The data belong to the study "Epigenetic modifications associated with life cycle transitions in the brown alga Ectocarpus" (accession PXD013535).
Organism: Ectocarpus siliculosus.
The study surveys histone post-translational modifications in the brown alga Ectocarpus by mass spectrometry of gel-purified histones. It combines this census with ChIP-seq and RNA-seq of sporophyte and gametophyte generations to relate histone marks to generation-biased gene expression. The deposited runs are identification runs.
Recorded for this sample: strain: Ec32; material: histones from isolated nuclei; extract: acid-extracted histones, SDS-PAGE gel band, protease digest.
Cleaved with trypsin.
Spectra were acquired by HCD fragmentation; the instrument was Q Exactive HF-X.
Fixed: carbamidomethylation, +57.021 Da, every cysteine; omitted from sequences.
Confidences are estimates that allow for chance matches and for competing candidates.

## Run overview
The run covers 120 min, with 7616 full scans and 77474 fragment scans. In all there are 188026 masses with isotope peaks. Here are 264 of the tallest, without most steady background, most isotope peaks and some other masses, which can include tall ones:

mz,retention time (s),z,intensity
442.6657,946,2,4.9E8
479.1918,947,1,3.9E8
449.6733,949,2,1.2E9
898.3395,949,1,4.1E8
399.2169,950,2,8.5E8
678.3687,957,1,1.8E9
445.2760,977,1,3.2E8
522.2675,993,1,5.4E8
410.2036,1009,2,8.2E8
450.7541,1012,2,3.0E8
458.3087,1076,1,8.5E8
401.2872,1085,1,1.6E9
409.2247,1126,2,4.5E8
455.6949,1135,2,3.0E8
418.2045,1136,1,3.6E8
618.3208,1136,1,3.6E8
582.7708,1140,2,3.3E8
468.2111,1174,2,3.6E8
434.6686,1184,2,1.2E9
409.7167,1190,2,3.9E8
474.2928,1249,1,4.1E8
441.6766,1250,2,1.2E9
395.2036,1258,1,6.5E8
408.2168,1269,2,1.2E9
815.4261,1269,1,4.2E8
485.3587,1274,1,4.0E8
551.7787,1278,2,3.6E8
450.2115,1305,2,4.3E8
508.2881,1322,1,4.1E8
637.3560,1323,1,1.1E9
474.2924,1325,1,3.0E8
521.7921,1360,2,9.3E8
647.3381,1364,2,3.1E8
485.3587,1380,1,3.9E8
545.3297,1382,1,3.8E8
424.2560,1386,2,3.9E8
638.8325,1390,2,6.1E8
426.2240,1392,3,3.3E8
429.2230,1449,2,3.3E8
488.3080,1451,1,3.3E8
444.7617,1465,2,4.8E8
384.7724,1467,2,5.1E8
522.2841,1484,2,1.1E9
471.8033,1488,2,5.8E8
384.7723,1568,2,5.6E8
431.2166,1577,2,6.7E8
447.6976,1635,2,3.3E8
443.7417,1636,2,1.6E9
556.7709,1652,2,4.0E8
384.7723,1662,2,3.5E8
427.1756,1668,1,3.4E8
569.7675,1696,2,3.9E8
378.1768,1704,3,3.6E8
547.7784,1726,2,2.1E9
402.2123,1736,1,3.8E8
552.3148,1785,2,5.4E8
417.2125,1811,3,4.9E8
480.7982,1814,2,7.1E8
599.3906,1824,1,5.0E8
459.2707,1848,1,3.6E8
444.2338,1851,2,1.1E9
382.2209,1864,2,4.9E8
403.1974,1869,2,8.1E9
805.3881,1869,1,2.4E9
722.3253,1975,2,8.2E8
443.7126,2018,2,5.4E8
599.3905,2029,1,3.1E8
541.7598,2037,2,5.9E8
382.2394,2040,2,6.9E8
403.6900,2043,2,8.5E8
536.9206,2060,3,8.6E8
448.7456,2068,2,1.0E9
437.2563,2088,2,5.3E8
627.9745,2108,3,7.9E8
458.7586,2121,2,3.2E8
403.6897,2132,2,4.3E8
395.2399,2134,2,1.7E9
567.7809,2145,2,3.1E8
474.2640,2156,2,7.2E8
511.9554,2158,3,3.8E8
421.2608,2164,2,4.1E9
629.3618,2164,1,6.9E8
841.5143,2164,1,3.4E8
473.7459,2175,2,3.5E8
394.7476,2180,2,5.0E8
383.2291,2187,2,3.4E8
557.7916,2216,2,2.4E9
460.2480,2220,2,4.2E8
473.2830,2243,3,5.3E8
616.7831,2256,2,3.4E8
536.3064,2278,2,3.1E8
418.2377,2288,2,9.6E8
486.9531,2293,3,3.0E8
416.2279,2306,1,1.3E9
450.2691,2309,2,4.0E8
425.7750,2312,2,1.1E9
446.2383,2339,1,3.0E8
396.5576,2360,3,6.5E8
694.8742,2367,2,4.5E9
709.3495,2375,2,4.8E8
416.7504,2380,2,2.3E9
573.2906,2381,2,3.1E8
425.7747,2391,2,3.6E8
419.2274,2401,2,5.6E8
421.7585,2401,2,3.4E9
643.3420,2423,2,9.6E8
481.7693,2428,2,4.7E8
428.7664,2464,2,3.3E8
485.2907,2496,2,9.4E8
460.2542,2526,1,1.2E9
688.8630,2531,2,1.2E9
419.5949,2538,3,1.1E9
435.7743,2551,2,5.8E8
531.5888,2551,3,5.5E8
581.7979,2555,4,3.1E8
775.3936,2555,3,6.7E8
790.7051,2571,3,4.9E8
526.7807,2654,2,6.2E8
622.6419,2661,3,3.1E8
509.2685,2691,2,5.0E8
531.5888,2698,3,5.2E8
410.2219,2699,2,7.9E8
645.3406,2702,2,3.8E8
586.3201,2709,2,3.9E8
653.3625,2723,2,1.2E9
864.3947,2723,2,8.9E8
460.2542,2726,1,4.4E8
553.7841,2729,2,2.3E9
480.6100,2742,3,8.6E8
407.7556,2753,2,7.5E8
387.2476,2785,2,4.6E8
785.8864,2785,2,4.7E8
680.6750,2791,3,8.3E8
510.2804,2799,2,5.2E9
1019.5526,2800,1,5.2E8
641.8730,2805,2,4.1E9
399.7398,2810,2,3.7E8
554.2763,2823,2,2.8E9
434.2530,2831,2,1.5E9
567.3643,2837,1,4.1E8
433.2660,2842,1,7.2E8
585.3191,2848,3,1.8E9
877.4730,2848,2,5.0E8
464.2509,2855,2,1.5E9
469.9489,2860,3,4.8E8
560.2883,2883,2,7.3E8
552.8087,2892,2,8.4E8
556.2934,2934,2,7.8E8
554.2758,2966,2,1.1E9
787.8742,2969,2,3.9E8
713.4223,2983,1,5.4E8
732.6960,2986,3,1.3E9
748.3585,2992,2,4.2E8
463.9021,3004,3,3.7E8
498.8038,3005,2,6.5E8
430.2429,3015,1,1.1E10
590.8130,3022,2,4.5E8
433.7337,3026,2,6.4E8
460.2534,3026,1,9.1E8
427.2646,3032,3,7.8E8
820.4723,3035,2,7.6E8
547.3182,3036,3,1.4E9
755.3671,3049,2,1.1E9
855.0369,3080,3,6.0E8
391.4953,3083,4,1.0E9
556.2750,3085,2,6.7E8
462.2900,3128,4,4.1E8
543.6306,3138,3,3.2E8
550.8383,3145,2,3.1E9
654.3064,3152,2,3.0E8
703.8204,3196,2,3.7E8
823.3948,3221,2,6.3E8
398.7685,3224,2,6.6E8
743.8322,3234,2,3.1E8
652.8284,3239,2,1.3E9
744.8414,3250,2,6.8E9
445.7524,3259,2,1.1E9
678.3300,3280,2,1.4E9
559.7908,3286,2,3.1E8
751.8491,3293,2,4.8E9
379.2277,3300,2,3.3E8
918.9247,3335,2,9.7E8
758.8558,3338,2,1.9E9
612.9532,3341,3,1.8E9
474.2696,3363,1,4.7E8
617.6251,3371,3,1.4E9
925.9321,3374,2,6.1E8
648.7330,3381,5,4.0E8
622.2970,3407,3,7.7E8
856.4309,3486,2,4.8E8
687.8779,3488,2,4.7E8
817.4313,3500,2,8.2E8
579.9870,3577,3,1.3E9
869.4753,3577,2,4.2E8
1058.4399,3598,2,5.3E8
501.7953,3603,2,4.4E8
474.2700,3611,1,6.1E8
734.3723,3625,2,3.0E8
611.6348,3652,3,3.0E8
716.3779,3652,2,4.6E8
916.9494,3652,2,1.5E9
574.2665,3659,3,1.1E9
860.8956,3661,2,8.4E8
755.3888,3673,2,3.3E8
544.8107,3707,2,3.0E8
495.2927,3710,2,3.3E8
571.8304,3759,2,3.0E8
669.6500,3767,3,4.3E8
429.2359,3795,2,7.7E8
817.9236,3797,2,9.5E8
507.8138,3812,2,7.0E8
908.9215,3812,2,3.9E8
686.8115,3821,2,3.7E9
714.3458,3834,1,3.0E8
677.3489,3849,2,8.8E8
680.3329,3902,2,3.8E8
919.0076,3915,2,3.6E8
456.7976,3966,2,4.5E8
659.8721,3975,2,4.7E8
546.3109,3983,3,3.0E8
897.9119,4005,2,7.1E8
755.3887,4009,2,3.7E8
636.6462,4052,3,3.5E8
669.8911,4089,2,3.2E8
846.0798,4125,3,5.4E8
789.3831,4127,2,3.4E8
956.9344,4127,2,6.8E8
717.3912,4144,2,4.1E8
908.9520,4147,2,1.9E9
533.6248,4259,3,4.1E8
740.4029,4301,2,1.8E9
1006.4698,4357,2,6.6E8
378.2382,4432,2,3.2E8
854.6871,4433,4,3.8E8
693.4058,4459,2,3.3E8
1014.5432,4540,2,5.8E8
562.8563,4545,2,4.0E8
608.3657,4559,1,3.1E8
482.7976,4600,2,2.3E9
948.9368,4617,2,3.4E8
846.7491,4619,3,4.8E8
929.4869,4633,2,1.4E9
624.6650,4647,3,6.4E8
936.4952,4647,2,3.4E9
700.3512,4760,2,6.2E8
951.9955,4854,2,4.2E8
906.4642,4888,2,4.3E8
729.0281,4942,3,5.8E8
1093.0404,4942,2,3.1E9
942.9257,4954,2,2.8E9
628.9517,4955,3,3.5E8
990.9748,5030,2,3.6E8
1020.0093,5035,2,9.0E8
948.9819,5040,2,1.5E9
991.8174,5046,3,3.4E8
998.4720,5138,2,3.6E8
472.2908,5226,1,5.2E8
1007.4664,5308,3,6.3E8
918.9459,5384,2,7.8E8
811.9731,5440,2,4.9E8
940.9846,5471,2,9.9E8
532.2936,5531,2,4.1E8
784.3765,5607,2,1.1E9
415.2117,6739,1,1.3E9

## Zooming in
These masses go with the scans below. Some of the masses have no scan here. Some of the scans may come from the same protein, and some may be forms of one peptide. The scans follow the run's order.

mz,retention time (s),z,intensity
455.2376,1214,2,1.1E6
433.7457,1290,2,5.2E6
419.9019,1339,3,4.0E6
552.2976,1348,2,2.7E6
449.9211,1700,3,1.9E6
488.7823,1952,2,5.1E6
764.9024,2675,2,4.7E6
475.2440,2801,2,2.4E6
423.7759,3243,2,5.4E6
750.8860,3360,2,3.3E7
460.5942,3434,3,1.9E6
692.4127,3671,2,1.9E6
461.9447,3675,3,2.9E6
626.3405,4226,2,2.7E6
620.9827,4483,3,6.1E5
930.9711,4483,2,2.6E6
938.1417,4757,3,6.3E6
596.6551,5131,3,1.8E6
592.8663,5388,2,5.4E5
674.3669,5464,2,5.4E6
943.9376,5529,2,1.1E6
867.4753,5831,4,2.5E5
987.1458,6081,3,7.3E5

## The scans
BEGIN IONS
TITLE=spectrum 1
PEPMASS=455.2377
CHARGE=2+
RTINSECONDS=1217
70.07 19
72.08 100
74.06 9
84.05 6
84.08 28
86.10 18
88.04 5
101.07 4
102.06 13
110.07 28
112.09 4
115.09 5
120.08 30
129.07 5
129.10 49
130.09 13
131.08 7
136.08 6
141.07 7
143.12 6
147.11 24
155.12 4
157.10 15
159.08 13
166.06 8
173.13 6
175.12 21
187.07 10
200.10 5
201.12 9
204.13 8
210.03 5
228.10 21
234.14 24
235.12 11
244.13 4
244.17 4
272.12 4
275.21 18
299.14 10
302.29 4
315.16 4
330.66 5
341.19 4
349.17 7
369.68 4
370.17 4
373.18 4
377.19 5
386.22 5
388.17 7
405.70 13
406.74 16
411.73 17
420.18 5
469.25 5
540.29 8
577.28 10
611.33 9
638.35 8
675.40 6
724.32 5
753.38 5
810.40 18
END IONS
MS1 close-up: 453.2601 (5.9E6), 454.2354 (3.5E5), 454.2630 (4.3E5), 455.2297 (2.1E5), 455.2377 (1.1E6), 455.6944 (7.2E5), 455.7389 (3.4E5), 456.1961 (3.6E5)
Peak identities: 147.11: y_1 +K | 275.21: y_2 +K | 638.35: y_5 +TFD | 753.38: y_6 +D | 377.19: y_6(2+) | 810.40: y_7 +G | 405.70: y_7(2+) | 157.10: b_2 +VG | 272.12: b_3 +D | 130.09: y_1-NH3 | 129.10: a_2 | 244.13: a_3 | 72.08: immonium V | 74.06: immonium T | 84.08: immonium K-NH3 | 88.04: immonium D | 120.08: immonium F
Plausible peptides:
1. VGDTFDKK	near certain
From: Uncharacterized protein (Esi_0372_0025, D8LLU5)

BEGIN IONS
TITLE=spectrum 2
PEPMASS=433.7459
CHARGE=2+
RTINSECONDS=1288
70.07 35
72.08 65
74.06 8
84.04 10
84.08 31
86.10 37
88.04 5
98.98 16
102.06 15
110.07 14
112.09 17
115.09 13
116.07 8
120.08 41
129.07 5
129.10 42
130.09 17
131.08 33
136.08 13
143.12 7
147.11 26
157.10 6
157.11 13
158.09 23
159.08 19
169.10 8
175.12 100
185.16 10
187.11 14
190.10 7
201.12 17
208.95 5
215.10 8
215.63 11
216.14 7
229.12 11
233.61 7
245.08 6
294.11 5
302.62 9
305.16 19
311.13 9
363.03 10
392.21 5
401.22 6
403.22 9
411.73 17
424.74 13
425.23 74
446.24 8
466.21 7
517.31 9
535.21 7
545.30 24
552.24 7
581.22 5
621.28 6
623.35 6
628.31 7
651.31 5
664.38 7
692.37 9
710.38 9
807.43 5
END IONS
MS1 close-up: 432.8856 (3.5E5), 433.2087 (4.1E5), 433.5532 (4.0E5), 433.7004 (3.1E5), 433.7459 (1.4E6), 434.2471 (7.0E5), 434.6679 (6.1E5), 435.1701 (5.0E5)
Peak identities: 175.12: y_1 +R | 623.35: y_5 | 710.38: y_6 +S | 446.24: b_4 | 545.30: b_5 +V | 692.37: b_6 +F | 157.11: y_1-H2O | 158.09: y_1-NH3 | 305.16: y_2-NH3 | 517.31: a_5 | 664.38: a_6 | 424.74: precursor-H2O(2+) | 425.23: precursor-NH3(2+) | 72.08: immonium V | 74.06: immonium T | 112.09: immonium R-NH3 | 120.08: immonium F
Plausible peptides:
1. RSTTVFR	near certain
From: CHloroplast inner membrane protein TIC 21 (TIC, D7FHY9)

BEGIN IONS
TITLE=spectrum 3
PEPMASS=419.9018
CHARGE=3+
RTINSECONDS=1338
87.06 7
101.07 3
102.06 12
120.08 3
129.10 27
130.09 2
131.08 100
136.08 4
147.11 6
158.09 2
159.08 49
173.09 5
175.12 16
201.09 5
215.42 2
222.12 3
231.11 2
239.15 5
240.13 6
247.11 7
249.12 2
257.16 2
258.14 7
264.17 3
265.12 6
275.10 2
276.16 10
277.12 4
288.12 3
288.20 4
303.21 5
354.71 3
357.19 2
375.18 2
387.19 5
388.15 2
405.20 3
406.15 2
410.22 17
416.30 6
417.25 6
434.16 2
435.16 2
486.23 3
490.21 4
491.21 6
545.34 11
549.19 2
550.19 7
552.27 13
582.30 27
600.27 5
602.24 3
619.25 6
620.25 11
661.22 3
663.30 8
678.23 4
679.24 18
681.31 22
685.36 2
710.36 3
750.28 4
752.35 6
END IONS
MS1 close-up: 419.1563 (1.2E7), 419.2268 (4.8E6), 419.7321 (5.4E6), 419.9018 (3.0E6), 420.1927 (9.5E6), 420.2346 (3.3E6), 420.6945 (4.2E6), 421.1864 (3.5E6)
Peak identities: 175.12: y_1 +R | 288.20: y_2 +I | 417.25: y_3 +E | 545.34: y_4 +K | 357.19: b_3 +RAE | 486.23: b_4 +E | 600.27: b_5 +N | 158.09: y_1-NH3 | 264.17: y_4-H2O(2+) | 87.06: immonium N | 102.06: immonium E
Plausible peptides:
1. RAEENLKEIR	very likely
From: Uncharacterized protein (Esi_0372_0025, D8LLU5)
Looks chimeric with: SAEFEEK/2 at m/z 420.19, with 147.11: y_1 | 159.08: b_2 | 276.16: y_2 | 288.12: b_3 | 405.20: y_3 | 552.27: y_4 | 681.31: y_5 | 752.35: y_6

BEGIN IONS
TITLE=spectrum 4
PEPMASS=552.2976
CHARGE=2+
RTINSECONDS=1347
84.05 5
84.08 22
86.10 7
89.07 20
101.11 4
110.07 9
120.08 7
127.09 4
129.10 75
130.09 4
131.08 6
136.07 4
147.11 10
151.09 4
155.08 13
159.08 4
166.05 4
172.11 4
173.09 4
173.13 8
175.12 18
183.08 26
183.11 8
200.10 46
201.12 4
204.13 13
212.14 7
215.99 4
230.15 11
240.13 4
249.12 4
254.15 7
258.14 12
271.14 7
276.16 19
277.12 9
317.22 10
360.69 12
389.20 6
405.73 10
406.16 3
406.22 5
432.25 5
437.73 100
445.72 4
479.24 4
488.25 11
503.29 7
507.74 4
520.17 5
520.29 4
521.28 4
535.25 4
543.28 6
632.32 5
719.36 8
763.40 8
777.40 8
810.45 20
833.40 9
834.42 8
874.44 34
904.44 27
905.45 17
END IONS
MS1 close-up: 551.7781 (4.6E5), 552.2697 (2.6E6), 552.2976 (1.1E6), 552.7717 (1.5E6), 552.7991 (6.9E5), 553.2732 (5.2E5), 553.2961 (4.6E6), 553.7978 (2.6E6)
Peak identities: 175.12: y_1 +R | 360.69: y_6(2+) | 777.40: y_7 +G | 389.20: y_7(2+) | 874.44: y_8 +P | 437.73: y_8(2+) | 488.25: y_9(2+) +T | 230.15: b_2 +KT | 810.45: y_8-CH4SO | 405.73: y_8-CH4SO(2+) | 212.14: b_2-H2O | 101.11: a_1 | 84.08: immonium K-NH3 | 86.10: immonium L/I
Plausible peptides:
1. KTPGPLM(ox)TSR	near certain
From: Potassium channel tetramerisation-type BTB domain-containing protein (Esi_0004_0222, D8LMI2)

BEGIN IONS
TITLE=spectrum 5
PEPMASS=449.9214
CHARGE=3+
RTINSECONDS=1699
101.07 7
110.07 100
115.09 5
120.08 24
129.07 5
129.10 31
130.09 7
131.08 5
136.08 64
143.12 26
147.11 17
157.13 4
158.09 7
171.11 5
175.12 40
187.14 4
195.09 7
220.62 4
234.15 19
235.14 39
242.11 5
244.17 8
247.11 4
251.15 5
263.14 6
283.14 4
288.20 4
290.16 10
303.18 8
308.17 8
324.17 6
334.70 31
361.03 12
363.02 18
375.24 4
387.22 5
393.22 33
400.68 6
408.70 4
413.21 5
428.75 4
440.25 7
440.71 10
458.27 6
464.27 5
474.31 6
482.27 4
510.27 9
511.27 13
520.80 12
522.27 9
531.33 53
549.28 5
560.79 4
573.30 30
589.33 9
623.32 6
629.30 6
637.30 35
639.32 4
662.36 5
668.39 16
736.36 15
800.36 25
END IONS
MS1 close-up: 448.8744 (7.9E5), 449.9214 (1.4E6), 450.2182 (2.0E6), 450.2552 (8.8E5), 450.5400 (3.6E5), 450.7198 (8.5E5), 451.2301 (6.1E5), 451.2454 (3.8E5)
Peak identities: 175.12: y_1 +R | 288.20: y_2 +L | 474.31: y_4 +SV | 531.33: y_5 +G | 668.39: y_6 +H | 334.70: y_6(2+) | 520.80: y_10(2+) | 589.33: y_11(2+) +H | 393.22: y_11(3+) | 171.11: b_2 +GL | 308.17: b_3 +H | 158.09: y_1-NH3 | 290.16: b_3-H2O | 549.28: b_6-H2O | 662.36: b_7-H2O | 143.12: a_2 | 110.07: immonium H
Plausible peptides:
1. GLHGTTLHGSVLR	near certain
From: RRM domain-containing protein (Esi_0170_0055, D7FMT6)
Looks chimeric with: VYDM(ox)ISR/2 at m/z 450.22, with 263.14: b_2 | 375.24: y_3 | 522.27: y_4 | 637.30: y_5 | 800.36: y_6

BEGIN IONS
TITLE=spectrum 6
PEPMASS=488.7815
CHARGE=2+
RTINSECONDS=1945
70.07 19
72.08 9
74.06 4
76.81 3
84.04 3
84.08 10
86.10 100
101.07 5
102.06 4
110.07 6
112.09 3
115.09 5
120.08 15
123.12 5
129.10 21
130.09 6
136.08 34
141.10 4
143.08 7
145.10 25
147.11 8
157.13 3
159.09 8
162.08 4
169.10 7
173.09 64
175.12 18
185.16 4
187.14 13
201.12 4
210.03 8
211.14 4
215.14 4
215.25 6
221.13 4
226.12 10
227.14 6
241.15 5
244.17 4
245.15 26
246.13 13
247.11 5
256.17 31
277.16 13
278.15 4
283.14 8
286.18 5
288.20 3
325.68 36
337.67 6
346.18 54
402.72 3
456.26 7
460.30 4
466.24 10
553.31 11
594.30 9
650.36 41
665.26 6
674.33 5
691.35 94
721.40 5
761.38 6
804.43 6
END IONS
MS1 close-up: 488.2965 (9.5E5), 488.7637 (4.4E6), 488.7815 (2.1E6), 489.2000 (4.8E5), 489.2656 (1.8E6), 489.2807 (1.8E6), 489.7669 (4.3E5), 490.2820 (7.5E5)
Peak identities: 175.12: y_1 +R | 456.26: y_4 +PPS | 553.31: y_5 +P | 277.16: y_5(2+) | 650.36: y_6 +P | 325.68: y_6(2+) | 721.40: y_7 +A | 143.08: b_2 +AA | 256.17: b_3 +L | 115.09: a_2 | 70.07: immonium P | 86.10: immonium L/I | 112.09: immonium R-NH3
Plausible peptides:
1. AALAPPPPSR	near certain
From: Potassium channel tetramerisation-type BTB domain-containing protein (Esi_0004_0222, D8LMI2)
Looks chimeric with: TAIPQYQR/2 at m/z 488.76, with 173.09: b_2 | 286.18: b_3 | 466.24: y_3 | 594.30: y_4 | 691.35: y_5

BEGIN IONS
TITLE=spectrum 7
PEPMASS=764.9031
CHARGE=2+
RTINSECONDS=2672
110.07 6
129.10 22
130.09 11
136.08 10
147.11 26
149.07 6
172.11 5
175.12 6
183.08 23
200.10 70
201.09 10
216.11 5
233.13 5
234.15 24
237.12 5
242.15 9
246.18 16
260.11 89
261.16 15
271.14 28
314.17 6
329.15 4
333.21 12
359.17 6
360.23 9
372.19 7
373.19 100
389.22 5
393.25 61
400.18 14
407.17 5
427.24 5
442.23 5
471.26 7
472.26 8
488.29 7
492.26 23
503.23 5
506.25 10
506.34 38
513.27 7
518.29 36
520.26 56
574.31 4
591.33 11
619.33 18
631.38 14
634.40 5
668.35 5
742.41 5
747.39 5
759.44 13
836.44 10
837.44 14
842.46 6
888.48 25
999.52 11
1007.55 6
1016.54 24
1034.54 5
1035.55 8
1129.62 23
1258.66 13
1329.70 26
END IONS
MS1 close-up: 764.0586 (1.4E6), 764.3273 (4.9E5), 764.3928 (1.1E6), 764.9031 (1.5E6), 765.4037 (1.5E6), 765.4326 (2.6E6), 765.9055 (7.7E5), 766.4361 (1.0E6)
Peak identities: 147.11: y_1 +K | 234.15: y_2 +S | 333.21: y_3 +V | 518.29: y_5 +GQ | 631.38: y_6 +I | 759.44: y_7 +Q | 888.48: y_8 +E | 1016.54: y_9 +Q | 1129.62: y_10 +L | 1258.66: y_11 +E | 1329.70: y_12 +A | 200.10: b_2 +AQ | 271.14: b_3 +A | 400.18: b_4 +E | 513.27: b_5 +L | 129.10: y_1-H2O | 130.09: y_1-NH3 | 742.41: y_7-NH3 | 999.52: y_9-NH3 | 183.08: b_2-NH3 | 172.11: a_2 | 372.19: a_4 | 314.17: int(AEL) | 329.15: int(QAE) | 442.23: int(QAEL)
Plausible peptides:
1. AQAELQEQIGQVSK	near certain
From: Potassium channel tetramerisation-type BTB domain-containing protein (Esi_0004_0222, D8LMI2)

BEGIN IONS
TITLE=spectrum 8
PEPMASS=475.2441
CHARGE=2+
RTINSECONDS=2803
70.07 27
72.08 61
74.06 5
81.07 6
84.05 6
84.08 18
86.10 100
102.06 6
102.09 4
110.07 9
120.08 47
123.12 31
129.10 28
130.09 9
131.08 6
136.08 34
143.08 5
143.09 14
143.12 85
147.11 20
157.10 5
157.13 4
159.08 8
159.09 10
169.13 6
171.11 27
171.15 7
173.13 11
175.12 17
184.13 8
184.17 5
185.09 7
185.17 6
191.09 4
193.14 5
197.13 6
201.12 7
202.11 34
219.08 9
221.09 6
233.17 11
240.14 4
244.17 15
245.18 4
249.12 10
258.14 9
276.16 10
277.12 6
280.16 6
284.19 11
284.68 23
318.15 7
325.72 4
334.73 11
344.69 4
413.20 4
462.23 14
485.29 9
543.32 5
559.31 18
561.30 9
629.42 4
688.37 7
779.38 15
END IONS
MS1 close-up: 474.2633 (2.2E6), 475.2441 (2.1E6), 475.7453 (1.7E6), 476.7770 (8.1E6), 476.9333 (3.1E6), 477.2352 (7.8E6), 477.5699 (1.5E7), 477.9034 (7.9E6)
Peak identities: 147.11: y_1 +K | 276.16: y_2 +E | 462.23: y_3 +W | 561.30: y_4 +V | 779.38: y_6 +SM | 171.11: b_2 +AV | 258.14: b_3 +S | 129.10: y_1-H2O | 130.09: y_1-NH3 | 240.14: b_3-H2O | 143.12: a_2 | 318.15: int(VSM) | 72.08: immonium V | 84.05: immonium E-H2O | 84.08: immonium K-NH3 | 102.06: immonium E | 159.09: immonium W
Plausible peptides:
1. AVSMVWEK	near certain
From: Potassium channel tetramerisation-type BTB domain-containing protein (Esi_0004_0222, D8LMI2)

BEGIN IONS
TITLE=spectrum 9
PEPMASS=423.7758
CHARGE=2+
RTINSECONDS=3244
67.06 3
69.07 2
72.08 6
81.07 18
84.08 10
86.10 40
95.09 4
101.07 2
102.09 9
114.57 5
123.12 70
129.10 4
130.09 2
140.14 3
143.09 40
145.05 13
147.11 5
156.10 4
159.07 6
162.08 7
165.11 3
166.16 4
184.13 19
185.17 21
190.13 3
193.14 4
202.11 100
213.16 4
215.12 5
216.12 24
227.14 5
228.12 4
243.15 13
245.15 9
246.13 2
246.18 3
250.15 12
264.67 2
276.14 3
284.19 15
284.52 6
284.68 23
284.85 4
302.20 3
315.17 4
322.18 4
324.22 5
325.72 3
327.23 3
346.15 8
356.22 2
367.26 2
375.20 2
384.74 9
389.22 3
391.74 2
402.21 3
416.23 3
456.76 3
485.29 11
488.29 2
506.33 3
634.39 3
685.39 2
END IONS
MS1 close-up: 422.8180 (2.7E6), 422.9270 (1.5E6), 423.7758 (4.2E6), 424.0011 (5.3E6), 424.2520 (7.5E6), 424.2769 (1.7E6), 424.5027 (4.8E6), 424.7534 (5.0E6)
Peak identities: 147.11: y_1 +K | 246.18: y_2 +V | 506.33: y_4 +FL | 634.39: y_5 +Q | 213.16: b_2 +IV | 488.29: b_4 +QF | 129.10: y_1-H2O | 130.09: y_1-NH3 | 185.17: a_2 | 72.08: immonium V | 84.08: immonium K-NH3 | 86.10: immonium L/I | 101.07: immonium Q
Plausible peptides:
1. IVQFLVK	very likely
From: Potassium channel tetramerisation-type BTB domain-containing protein (Esi_0004_0222, D8LMI2)

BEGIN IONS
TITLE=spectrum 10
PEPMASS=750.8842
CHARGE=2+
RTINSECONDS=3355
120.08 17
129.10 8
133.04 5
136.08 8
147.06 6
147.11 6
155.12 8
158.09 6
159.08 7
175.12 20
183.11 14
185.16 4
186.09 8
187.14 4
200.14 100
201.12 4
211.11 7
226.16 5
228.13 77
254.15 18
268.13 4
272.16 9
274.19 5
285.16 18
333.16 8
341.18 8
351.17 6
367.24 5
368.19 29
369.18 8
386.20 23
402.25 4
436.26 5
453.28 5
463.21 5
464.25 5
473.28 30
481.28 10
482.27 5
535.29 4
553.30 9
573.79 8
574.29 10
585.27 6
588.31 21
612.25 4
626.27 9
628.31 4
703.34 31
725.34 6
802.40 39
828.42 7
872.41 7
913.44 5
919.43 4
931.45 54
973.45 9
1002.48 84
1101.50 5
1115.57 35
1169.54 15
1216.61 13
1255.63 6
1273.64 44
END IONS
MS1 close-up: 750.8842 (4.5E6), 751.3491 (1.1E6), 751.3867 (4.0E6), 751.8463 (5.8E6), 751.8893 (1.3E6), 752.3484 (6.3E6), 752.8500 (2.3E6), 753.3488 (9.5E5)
Peak identities: 175.12: y_1 +R | 274.19: y_2 +V | 402.25: y_3 +Q | 473.28: y_4 +A | 588.31: y_5 +D | 703.34: y_6 +D | 802.40: y_7 +V | 931.45: y_8 +E | 1002.48: y_9 +A | 1115.57: y_10 +L | 1216.61: y_11 +T | 1273.64: y_12 +G | 228.13: b_2 +NL | 285.16: b_3 +G | 386.20: b_4 +T | 158.09: y_1-NH3 | 913.44: y_8-H2O | 1255.63: y_12-H2O | 628.31: y_12-H2O(2+) | 211.11: b_2-NH3 | 268.13: b_3-NH3 | 368.19: b_4-H2O | 369.18: b_4-NH3 | 481.28: b_5-H2O | 553.30: b_6-NH3 | 200.14: a_2 | 159.08: int(GT) | 254.15: int(LGT-H2O) | 272.16: int(LGT)
Plausible peptides:
1. NLGTLAEVDDAQVR	near certain
From: CHloroplast inner membrane protein TIC 21 (TIC, D7FHY9)

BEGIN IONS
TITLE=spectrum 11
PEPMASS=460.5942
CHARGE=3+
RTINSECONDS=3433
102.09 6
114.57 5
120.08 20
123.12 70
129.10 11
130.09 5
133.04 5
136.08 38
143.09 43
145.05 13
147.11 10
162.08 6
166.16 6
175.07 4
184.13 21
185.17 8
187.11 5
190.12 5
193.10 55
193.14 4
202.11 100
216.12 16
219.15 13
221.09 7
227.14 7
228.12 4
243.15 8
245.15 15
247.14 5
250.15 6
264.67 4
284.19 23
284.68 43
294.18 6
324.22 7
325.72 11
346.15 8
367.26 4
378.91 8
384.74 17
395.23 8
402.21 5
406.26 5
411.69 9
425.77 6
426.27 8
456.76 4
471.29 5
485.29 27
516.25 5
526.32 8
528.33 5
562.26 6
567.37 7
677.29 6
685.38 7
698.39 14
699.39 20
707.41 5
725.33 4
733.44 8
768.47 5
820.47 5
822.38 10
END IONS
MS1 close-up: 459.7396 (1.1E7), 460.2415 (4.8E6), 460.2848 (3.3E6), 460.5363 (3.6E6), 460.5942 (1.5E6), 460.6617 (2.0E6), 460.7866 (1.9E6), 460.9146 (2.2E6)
Peak identities: 147.11: y_1 +K | 733.44: y_6 | 820.47: y_7 +S | 247.14: b_2 +VF | 129.10: y_1-H2O | 130.09: y_1-NH3 | 219.15: a_2 | 120.08: immonium F
Plausible peptides:
1. VFVDVSPSVFRK	very likely
From: Potassium channel tetramerisation-type BTB domain-containing protein (Esi_0004_0222, D8LMI2)

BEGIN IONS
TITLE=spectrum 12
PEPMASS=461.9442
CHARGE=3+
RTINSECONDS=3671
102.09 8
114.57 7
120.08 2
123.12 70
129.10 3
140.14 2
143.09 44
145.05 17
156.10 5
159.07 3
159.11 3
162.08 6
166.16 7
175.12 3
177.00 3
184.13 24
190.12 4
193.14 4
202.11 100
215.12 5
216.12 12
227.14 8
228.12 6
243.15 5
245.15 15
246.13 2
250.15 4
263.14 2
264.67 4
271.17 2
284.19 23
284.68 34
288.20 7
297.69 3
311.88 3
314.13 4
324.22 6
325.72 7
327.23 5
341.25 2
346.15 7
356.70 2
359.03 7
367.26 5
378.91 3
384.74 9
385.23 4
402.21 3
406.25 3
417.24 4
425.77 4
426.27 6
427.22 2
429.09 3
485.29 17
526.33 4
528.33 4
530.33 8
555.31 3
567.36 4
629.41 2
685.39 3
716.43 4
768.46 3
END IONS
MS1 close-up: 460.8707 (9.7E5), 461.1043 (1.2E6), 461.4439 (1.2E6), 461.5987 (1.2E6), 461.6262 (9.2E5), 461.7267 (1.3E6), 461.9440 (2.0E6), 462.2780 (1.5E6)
Peak identities: 175.12: y_1 +R | 288.20: y_2 +I | 417.24: y_3 +E | 530.33: y_4 +L | 716.43: y_6 +SV | 426.27: b_4 | 555.31: b_5 +E | 271.17: y_2-NH3 | 406.25: y_7-H2O(2+)
Plausible peptides:
1. KLPSEISVLEIR	very likely
From: Potassium channel tetramerisation-type BTB domain-containing protein (Esi_0004_0222, D8LMI2)

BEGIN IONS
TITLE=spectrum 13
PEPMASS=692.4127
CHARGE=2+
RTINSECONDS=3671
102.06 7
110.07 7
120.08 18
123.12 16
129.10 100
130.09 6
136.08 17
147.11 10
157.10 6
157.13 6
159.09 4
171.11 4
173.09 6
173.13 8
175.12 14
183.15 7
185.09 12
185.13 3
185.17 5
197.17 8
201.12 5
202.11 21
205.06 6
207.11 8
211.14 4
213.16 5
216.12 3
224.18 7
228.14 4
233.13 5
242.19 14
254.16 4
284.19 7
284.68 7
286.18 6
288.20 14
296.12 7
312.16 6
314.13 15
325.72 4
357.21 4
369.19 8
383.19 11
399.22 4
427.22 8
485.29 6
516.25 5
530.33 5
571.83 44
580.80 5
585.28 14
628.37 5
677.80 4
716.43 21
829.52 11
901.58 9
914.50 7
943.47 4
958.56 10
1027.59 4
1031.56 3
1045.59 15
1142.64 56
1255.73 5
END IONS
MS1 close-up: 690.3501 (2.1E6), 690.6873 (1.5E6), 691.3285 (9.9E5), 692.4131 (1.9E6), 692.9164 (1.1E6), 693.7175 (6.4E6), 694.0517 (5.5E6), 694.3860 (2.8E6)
The same neutral mass as scan 12, at another charge and at about the same time. Recurring here: scan 12's y_1, y_2, y_4 and y_6.
Peak identities: 175.12: y_1 +R | 288.20: y_2 +I | 530.33: y_4 +LE | 716.43: y_6 +SV | 829.52: y_7 +I | 958.56: y_8 +E | 1045.59: y_9 +S | 1142.64: y_10 +P | 571.83: y_10(2+) | 1255.73: y_11 +L | 628.37: y_11(2+) | 242.19: b_2 +KL | 1027.59: y_9-H2O | 224.18: b_2-H2O | 296.12: int(PSE-H2O) | 314.13: int(PSE) | 427.22: int(LPSE) | 102.06: immonium E
Plausible peptides:
1. KLPSEISVLEIR	near certain
From: Potassium channel tetramerisation-type BTB domain-containing protein (Esi_0004_0222, D8LMI2)

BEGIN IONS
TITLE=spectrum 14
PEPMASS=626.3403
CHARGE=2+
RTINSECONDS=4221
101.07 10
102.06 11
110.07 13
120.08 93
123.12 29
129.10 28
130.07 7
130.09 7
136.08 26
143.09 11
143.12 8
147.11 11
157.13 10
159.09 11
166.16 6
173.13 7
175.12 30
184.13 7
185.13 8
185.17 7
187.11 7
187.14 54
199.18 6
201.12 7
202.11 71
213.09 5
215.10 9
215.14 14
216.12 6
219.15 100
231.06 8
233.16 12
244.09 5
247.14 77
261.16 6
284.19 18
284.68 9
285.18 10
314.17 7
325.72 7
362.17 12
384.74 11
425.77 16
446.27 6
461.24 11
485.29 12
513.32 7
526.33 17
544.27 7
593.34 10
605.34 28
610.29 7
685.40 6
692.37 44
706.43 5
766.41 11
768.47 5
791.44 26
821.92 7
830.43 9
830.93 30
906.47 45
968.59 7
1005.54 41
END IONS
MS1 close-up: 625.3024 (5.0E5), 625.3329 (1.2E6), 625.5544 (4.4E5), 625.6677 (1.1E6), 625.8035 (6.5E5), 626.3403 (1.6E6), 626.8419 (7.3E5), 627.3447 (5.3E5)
Against scan 11, this peptide measures about 128.09 Da lighter. The peaks in common include scan 11's b_2. Moved by the same mass: that scan's y_6 to 605.34 (y_5 here), y_7 to 692.37 (y_6 here).
Peak identities: 175.12: y_1 +R | 605.34: y_5 | 692.37: y_6 +S | 791.44: y_7 +V | 906.47: y_8 +D | 1005.54: y_9 +V | 247.14: b_2 +VF | 461.24: b_4 +VD | 219.15: a_2 | 187.11: int(VS) | 215.10: int(VD) | 314.17: int(VDV) | 362.17: int(FVD) | 120.08: immonium F
Plausible peptides:
1. VFVDVSPSVFR	near certain
From: Potassium channel tetramerisation-type BTB domain-containing protein (Esi_0004_0222, D8LMI2)

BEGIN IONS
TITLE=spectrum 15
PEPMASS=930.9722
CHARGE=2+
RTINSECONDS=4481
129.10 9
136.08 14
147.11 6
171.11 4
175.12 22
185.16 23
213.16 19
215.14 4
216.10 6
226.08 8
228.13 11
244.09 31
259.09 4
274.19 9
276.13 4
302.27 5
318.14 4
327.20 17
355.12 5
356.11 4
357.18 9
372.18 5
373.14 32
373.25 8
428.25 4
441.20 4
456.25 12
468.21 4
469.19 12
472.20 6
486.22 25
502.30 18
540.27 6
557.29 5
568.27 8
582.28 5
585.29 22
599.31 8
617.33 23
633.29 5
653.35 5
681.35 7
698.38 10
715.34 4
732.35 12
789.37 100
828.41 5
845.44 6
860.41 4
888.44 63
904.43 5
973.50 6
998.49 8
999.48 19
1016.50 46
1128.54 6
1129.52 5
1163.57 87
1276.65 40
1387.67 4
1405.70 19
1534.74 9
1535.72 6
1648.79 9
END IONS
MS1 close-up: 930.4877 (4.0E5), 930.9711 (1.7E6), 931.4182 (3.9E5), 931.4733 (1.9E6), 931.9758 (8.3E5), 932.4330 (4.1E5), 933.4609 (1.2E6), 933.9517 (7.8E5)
Peak identities: 175.12: y_1 +R | 274.19: y_2 +V | 373.25: y_3 +V | 502.30: y_4 +E | 617.33: y_5 +D | 732.35: y_6 +D | 789.37: y_7 +G | 888.44: y_8 +V | 1016.50: y_9 +Q | 1163.57: y_10 +F | 582.28: y_10(2+) | 1276.65: y_11 +L | 1405.70: y_12 +E | 1534.74: y_13 +E | 1648.79: y_14 +N | 213.16: b_2 +VL | 327.20: b_3 +N | 456.25: b_4 +E | 585.29: b_5 +E | 698.38: b_6 +L | 845.44: b_7 +F | 973.50: b_8 +Q | 998.49: y_9-H2O | 999.48: y_9-NH3 | 1387.67: y_12-H2O | 568.27: b_5-NH3 | 681.35: b_6-NH3 | 828.41: b_7-NH3 | 185.16: a_2 | 428.25: a_4 | 557.29: a_5 | 216.10: int(NE-CO) | 226.08: int(NE-H2O) | 228.13: int(LN) | 244.09: int(NE) | 259.09: int(EE) | 276.13: int(FQ) | 355.12: int(NEE-H2O) | 357.18: int(LNE) | 372.18: int(EEL) | 373.14: int(NEE) | 486.22: int(LNEE)
Plausible peptides:
1. VLNEELFQVGDDEVVR	near certain
From: Potassium channel tetramerisation-type BTB domain-containing protein (Esi_0004_0222, D8LMI2)

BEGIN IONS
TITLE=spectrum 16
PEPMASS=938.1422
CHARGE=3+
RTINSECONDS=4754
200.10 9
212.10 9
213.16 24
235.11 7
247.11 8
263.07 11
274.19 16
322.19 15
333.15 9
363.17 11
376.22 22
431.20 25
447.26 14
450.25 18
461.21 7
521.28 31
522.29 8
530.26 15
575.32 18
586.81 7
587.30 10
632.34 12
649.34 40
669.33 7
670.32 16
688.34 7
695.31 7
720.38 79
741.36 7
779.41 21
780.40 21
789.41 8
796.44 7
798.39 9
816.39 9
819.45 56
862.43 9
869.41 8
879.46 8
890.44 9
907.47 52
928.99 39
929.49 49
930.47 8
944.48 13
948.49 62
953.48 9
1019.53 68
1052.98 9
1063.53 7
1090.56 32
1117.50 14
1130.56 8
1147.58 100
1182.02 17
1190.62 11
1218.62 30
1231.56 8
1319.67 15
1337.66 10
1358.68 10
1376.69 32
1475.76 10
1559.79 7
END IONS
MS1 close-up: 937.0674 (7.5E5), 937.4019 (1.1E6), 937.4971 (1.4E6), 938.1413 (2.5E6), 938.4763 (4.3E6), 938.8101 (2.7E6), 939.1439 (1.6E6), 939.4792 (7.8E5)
Peak identities: 322.19: y_2 +FR | 450.25: y_3 +Q | 521.28: y_4 +A | 649.34: y_5 +Q | 720.38: y_6 +A | 819.45: y_7 +V | 948.49: y_8 +E | 1019.53: y_9 +A | 1090.56: y_10 +A | 1147.58: y_11 +G | 1218.62: y_12 +A | 1319.67: y_13 +T | 1376.69: y_14 +G | 1475.76: y_15 +V | 953.48: y_19(2+) | 213.16: b_2 +VL | 376.22: b_3 +Y | 447.26: b_4 +A | 575.32: b_5 +Q | 632.34: b_6 +G | 779.41: b_7 +F | 907.47: b_8 +Q | 1190.62: b_11 +PSV | 1337.66: b_12 +M(ox) | 930.47: y_8-H2O | 1130.56: y_11-NH3 | 1358.68: y_14-H2O | 944.48: y_19-H2O(2+) | 890.44: b_8-NH3 | 200.10: int(AQ) | 235.11: int(YA) | 247.11: int(VM(ox)) | 333.15: int(QGF) | 363.17: int(YAQ) | 431.20: int(PSVM(ox)) | 461.21: int(QGFQ) | 530.26: int(PSVM(ox)V)
Plausible peptides:
1. VLYAQGFQPSVM(ox)VGTAGAAEVAQAQFR	near certain
From: CHloroplast inner membrane protein TIC 21 (TIC, D7FHY9)

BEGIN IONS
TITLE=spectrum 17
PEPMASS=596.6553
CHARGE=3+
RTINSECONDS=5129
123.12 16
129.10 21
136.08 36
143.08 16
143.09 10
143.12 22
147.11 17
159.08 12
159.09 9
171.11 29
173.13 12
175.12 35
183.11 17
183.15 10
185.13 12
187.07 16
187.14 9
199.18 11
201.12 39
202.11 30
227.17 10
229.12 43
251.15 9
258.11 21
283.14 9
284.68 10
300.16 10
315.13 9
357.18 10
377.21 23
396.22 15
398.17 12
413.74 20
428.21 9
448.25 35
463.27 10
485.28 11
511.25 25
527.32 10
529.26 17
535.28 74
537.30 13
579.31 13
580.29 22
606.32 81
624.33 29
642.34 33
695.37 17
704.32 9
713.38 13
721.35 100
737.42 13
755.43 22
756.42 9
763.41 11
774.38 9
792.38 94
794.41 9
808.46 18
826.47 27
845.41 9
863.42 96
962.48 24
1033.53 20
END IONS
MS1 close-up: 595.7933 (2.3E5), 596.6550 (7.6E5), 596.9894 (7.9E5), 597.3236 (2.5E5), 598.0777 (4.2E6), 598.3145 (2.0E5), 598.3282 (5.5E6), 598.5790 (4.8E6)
Peak identities: -
Plausible peptides: no confident match

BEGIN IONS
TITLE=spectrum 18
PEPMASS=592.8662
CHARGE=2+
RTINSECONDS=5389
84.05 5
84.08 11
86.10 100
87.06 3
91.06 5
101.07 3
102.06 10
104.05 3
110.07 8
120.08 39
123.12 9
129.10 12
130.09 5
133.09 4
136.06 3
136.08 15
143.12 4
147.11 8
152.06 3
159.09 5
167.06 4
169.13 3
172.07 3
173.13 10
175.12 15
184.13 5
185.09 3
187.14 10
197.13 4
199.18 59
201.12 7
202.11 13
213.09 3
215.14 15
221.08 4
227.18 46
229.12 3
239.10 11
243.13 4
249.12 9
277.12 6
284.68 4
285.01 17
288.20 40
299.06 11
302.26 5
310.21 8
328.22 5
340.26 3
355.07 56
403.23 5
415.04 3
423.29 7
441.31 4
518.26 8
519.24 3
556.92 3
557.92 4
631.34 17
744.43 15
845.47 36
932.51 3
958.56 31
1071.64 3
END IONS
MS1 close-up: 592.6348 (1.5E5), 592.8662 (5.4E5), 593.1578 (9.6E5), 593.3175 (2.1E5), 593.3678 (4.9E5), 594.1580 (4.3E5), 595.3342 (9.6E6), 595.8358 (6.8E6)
Peak identities: 175.12: y_1 +R | 288.20: y_2 +I | 403.23: y_3 +D | 518.26: y_4 +D | 631.34: y_5 +L | 744.43: y_6 +L | 845.47: y_7 +T | 958.56: y_8 +L | 1071.64: y_9 +L | 227.18: b_2 +LL | 340.26: b_3 +L | 441.31: b_4 +T | 423.29: b_4-H2O | 199.18: a_2 | 187.14: int(LT-CO) | 197.13: int(LT-H2O) | 201.12: int(LD-CO) | 215.14: int(LT) | 229.12: int(LD) | 310.21: int(LLT-H2O) | 328.22: int(LLT) | 86.10: immonium L/I
Plausible peptides:
1. LLLTLLDDIR	near certain
From: Acetyl-CoA carboxylase (ACC, D8LHP3)

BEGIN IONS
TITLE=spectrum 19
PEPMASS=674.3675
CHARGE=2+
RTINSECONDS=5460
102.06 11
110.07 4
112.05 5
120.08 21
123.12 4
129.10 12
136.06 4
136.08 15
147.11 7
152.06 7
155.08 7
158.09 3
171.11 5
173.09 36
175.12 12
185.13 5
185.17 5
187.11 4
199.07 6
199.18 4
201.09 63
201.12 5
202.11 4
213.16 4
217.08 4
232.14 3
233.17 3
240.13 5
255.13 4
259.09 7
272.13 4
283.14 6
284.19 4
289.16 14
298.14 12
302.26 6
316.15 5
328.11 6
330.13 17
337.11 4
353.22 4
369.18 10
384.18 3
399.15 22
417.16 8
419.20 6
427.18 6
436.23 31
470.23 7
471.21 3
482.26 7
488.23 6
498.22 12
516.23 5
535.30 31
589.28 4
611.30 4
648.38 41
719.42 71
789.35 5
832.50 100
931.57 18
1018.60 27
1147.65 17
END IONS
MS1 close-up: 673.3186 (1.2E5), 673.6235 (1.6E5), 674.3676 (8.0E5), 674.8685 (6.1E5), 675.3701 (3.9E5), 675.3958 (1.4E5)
Peak identities: 175.12: y_1 +R | 232.14: y_2 +G | 289.16: y_3 +G | 436.23: y_4 +F | 535.30: y_5 +V | 648.38: y_6 +L | 719.42: y_7 +A | 832.50: y_8 +L | 931.57: y_9 +V | 1018.60: y_10 +S | 1147.65: y_11 +E | 201.09: b_2 +AE | 330.13: b_3 +E | 417.16: b_4 +S | 516.23: b_5 +V | 158.09: y_1-NH3 | 419.20: y_4-NH3 | 399.15: b_4-H2O | 498.22: b_5-H2O | 611.30: b_6-H2O | 173.09: a_2 | 488.23: a_5 | 185.13: int(LA) | 185.17: int(VL-CO) | 187.11: int(SV) | 199.07: int(ES-H2O) | 213.16: int(VL) | 217.08: int(ES) | 259.09: int(EE) | 284.19: int(VLA) | 298.14: int(ESV-H2O) | 316.15: int(ESV) | 102.06: immonium E | 120.08: immonium F
Plausible peptides:
1. AEESVLALVFGGR	near certain
From: Potassium channel tetramerisation-type BTB domain-containing protein (Esi_0004_0222, D8LMI2)

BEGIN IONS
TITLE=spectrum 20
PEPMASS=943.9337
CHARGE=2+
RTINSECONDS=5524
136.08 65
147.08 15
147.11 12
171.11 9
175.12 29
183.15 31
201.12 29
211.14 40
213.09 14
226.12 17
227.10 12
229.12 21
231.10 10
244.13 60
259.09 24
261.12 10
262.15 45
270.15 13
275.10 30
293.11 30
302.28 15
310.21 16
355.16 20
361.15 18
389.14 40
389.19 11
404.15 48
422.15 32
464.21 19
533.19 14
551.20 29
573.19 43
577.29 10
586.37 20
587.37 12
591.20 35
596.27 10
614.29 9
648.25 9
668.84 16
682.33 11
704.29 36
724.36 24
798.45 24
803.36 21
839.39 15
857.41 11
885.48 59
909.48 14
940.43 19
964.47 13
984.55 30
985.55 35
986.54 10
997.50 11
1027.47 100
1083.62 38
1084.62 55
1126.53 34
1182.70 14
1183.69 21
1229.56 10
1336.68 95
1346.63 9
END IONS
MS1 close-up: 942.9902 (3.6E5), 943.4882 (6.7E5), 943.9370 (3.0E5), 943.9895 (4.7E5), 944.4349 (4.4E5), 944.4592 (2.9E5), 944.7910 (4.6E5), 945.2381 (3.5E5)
Peak identities: -
Plausible peptides: unassigned

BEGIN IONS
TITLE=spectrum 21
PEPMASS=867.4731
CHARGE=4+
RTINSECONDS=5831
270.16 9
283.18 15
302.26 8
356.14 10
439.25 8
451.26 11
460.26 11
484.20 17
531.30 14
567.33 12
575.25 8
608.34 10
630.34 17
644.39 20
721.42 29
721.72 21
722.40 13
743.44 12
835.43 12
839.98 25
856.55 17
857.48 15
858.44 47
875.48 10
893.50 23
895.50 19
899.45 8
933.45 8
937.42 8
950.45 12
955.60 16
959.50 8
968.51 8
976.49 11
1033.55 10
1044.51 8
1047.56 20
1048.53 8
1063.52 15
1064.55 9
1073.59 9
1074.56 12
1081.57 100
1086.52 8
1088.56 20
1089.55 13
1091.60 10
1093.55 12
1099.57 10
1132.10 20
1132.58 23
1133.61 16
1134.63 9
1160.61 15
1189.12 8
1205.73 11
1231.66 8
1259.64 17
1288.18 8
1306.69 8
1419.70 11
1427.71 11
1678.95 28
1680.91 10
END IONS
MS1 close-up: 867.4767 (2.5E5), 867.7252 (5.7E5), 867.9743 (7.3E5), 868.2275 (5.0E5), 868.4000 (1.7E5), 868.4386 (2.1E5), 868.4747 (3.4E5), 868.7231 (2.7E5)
Peak identities: 531.30: y_4 | 644.39: y_5 +L | 856.55: y_7 +LV | 955.60: y_8 +V | 1205.73: y_10 +HL | 1678.95: y_14 | 839.98: y_14(2+) | 968.51: y_16(2+) +EQ | 1081.57: y_18(2+) +PE | 1132.10: y_19(2+) +T | 1047.56: y_27(3+) | 893.50: b_9 | 1091.60: b_11 +PT | 895.50: y_15-NH3(2+) | 1073.59: b_11-H2O | 283.18: int(PGK) | 356.14: int(PEE) | 439.25: int(PVEL) | 484.20: int(PEEQ) | 608.34: int(PGKPVE)
Plausible peptides:
1. ATPGKPVELPTLTPEEQPNFDHLVLVLGLWR	very likely
From: Potassium channel tetramerisation-type BTB domain-containing protein (Esi_0004_0222, D8LMI2)

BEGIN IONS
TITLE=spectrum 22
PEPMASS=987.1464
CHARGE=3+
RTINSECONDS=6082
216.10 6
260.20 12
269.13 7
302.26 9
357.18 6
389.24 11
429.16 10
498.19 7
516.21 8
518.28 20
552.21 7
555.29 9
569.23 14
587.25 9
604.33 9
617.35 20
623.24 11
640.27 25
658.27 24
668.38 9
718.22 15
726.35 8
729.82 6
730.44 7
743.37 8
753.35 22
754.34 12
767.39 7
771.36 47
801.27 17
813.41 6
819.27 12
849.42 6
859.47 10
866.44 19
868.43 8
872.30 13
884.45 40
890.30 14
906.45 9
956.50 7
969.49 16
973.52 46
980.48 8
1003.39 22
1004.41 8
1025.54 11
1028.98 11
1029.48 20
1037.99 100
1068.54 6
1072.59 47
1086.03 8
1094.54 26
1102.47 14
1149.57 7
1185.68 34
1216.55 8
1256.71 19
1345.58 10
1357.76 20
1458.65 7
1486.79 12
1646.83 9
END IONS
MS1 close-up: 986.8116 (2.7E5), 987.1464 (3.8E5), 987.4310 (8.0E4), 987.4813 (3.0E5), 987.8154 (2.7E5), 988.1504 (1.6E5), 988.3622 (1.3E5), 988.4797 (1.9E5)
Peak identities: 260.20: y_2 +LK | 389.24: y_3 +E | 518.28: y_4 +E | 617.35: y_5 +V | 730.44: y_6 +I | 859.47: y_7 +E | 973.52: y_8 +N | 1072.59: y_9 +V | 1185.68: y_10 +L | 1256.71: y_11 +A | 1357.76: y_12 +T | 1486.79: y_13 +E | 1646.83: y_14 +C | 1037.99: y_18(2+) | 1094.54: y_19(2+) +I | 516.21: b_6 | 587.25: b_7 +A | 658.27: b_8 +A | 771.36: b_9 +I | 884.45: b_10 +I | 956.50: y_8-NH3 | 1028.98: y_18-H2O(2+) | 1029.48: y_18-NH3(2+) | 1086.03: y_19-NH3(2+) | 498.19: b_6-H2O | 569.23: b_7-H2O | 640.27: b_8-H2O | 753.35: b_9-H2O | 754.34: b_9-NH3 | 866.44: b_10-H2O | 743.37: a_9 | 269.13: int(PGN) | 357.18: int(NEI) | 429.16: int(PGNC)
Plausible peptides:
1. SEGGGQAAIIPGNCCETALVNEIVEELK via the M+1 peak	near certain
From: Uncharacterized protein (Esi_0372_0025, D8LLU5)

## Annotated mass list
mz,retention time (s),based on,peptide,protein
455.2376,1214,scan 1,VGDTFDKK,Uncharacterized protein (D8LLU5)
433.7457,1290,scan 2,RSTTVFR,TIC
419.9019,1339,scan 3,RAEENLKEIR,Uncharacterized protein (D8LLU5)
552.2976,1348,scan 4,KTPGPLM(ox)TSR,Potassium channel tetramerisation-type BTB domain-containing protein (D8LMI2)
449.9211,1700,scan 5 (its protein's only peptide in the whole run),GLHGTTLHGSVLR,RRM domain-containing protein (D7FMT6) (rests on one peptide)
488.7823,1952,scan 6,AALAPPPPSR,Potassium channel tetramerisation-type BTB domain-containing protein (D8LMI2)
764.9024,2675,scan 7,AQAELQEQIGQVSK,Potassium channel tetramerisation-type BTB domain-containing protein (D8LMI2)
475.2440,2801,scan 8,AVSMVWEK,Potassium channel tetramerisation-type BTB domain-containing protein (D8LMI2)
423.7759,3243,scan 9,IVQFLVK,Potassium channel tetramerisation-type BTB domain-containing protein (D8LMI2)
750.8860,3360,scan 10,NLGTLAEVDDAQVR,TIC
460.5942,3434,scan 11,VFVDVSPSVFRK,Potassium channel tetramerisation-type BTB domain-containing protein (D8LMI2)
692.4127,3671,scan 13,KLPSEISVLEIR,Potassium channel tetramerisation-type BTB domain-containing protein (D8LMI2)
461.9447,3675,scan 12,KLPSEISVLEIR,Potassium channel tetramerisation-type BTB domain-containing protein (D8LMI2)
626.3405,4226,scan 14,VFVDVSPSVFR,Potassium channel tetramerisation-type BTB domain-containing protein (D8LMI2)
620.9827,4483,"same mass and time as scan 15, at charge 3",VLNEELFQVGDDEVVR,Potassium channel tetramerisation-type BTB domain-containing protein (D8LMI2)
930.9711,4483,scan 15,VLNEELFQVGDDEVVR,Potassium channel tetramerisation-type BTB domain-containing protein (D8LMI2)
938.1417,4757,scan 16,VLYAQGFQPSVM(ox)VGTAGAAEVAQAQFR,TIC
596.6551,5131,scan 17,no label,-
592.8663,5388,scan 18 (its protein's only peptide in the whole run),LLLTLLDDIR,ACC (rests on one peptide)
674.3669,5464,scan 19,AEESVLALVFGGR,Potassium channel tetramerisation-type BTB domain-containing protein (D8LMI2)
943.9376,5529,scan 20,no label,-
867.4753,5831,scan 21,ATPGKPVELPTLTPEEQPNFDHLVLVLGLWR,Potassium channel tetramerisation-type BTB domain-containing protein (D8LMI2)
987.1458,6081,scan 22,SEGGGQAAIIPGNCCETALVNEIVEELK via the M+1 peak,Uncharacterized protein (D8LLU5)

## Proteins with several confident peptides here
- Scans 1, 3 and 22: 3 peptides of Uncharacterized protein (Esi_0372_0025, D8LLU5). These scans cover residues 5-12, 96-123 and 137-146 of its 172 residues.
- Scans 2, 10 and 16: 3 peptides of CHloroplast inner membrane protein TIC 21 (TIC, D7FHY9). These scans cover residues 76-82, 152-165 and 199-225 of its 266 residues.
- Scans 4, 6, 7, 8, 9, 11, 12, 13, 14, 15, 19 and 21: 11 peptides of Potassium channel tetramerisation-type BTB domain-containing protein (Esi_0004_0222, D8LMI2). These scans cover residues 48-61, 117-129, 142-160, 164-194, 201-210, 545-556, 662-685 and 690-699 of its 705 residues.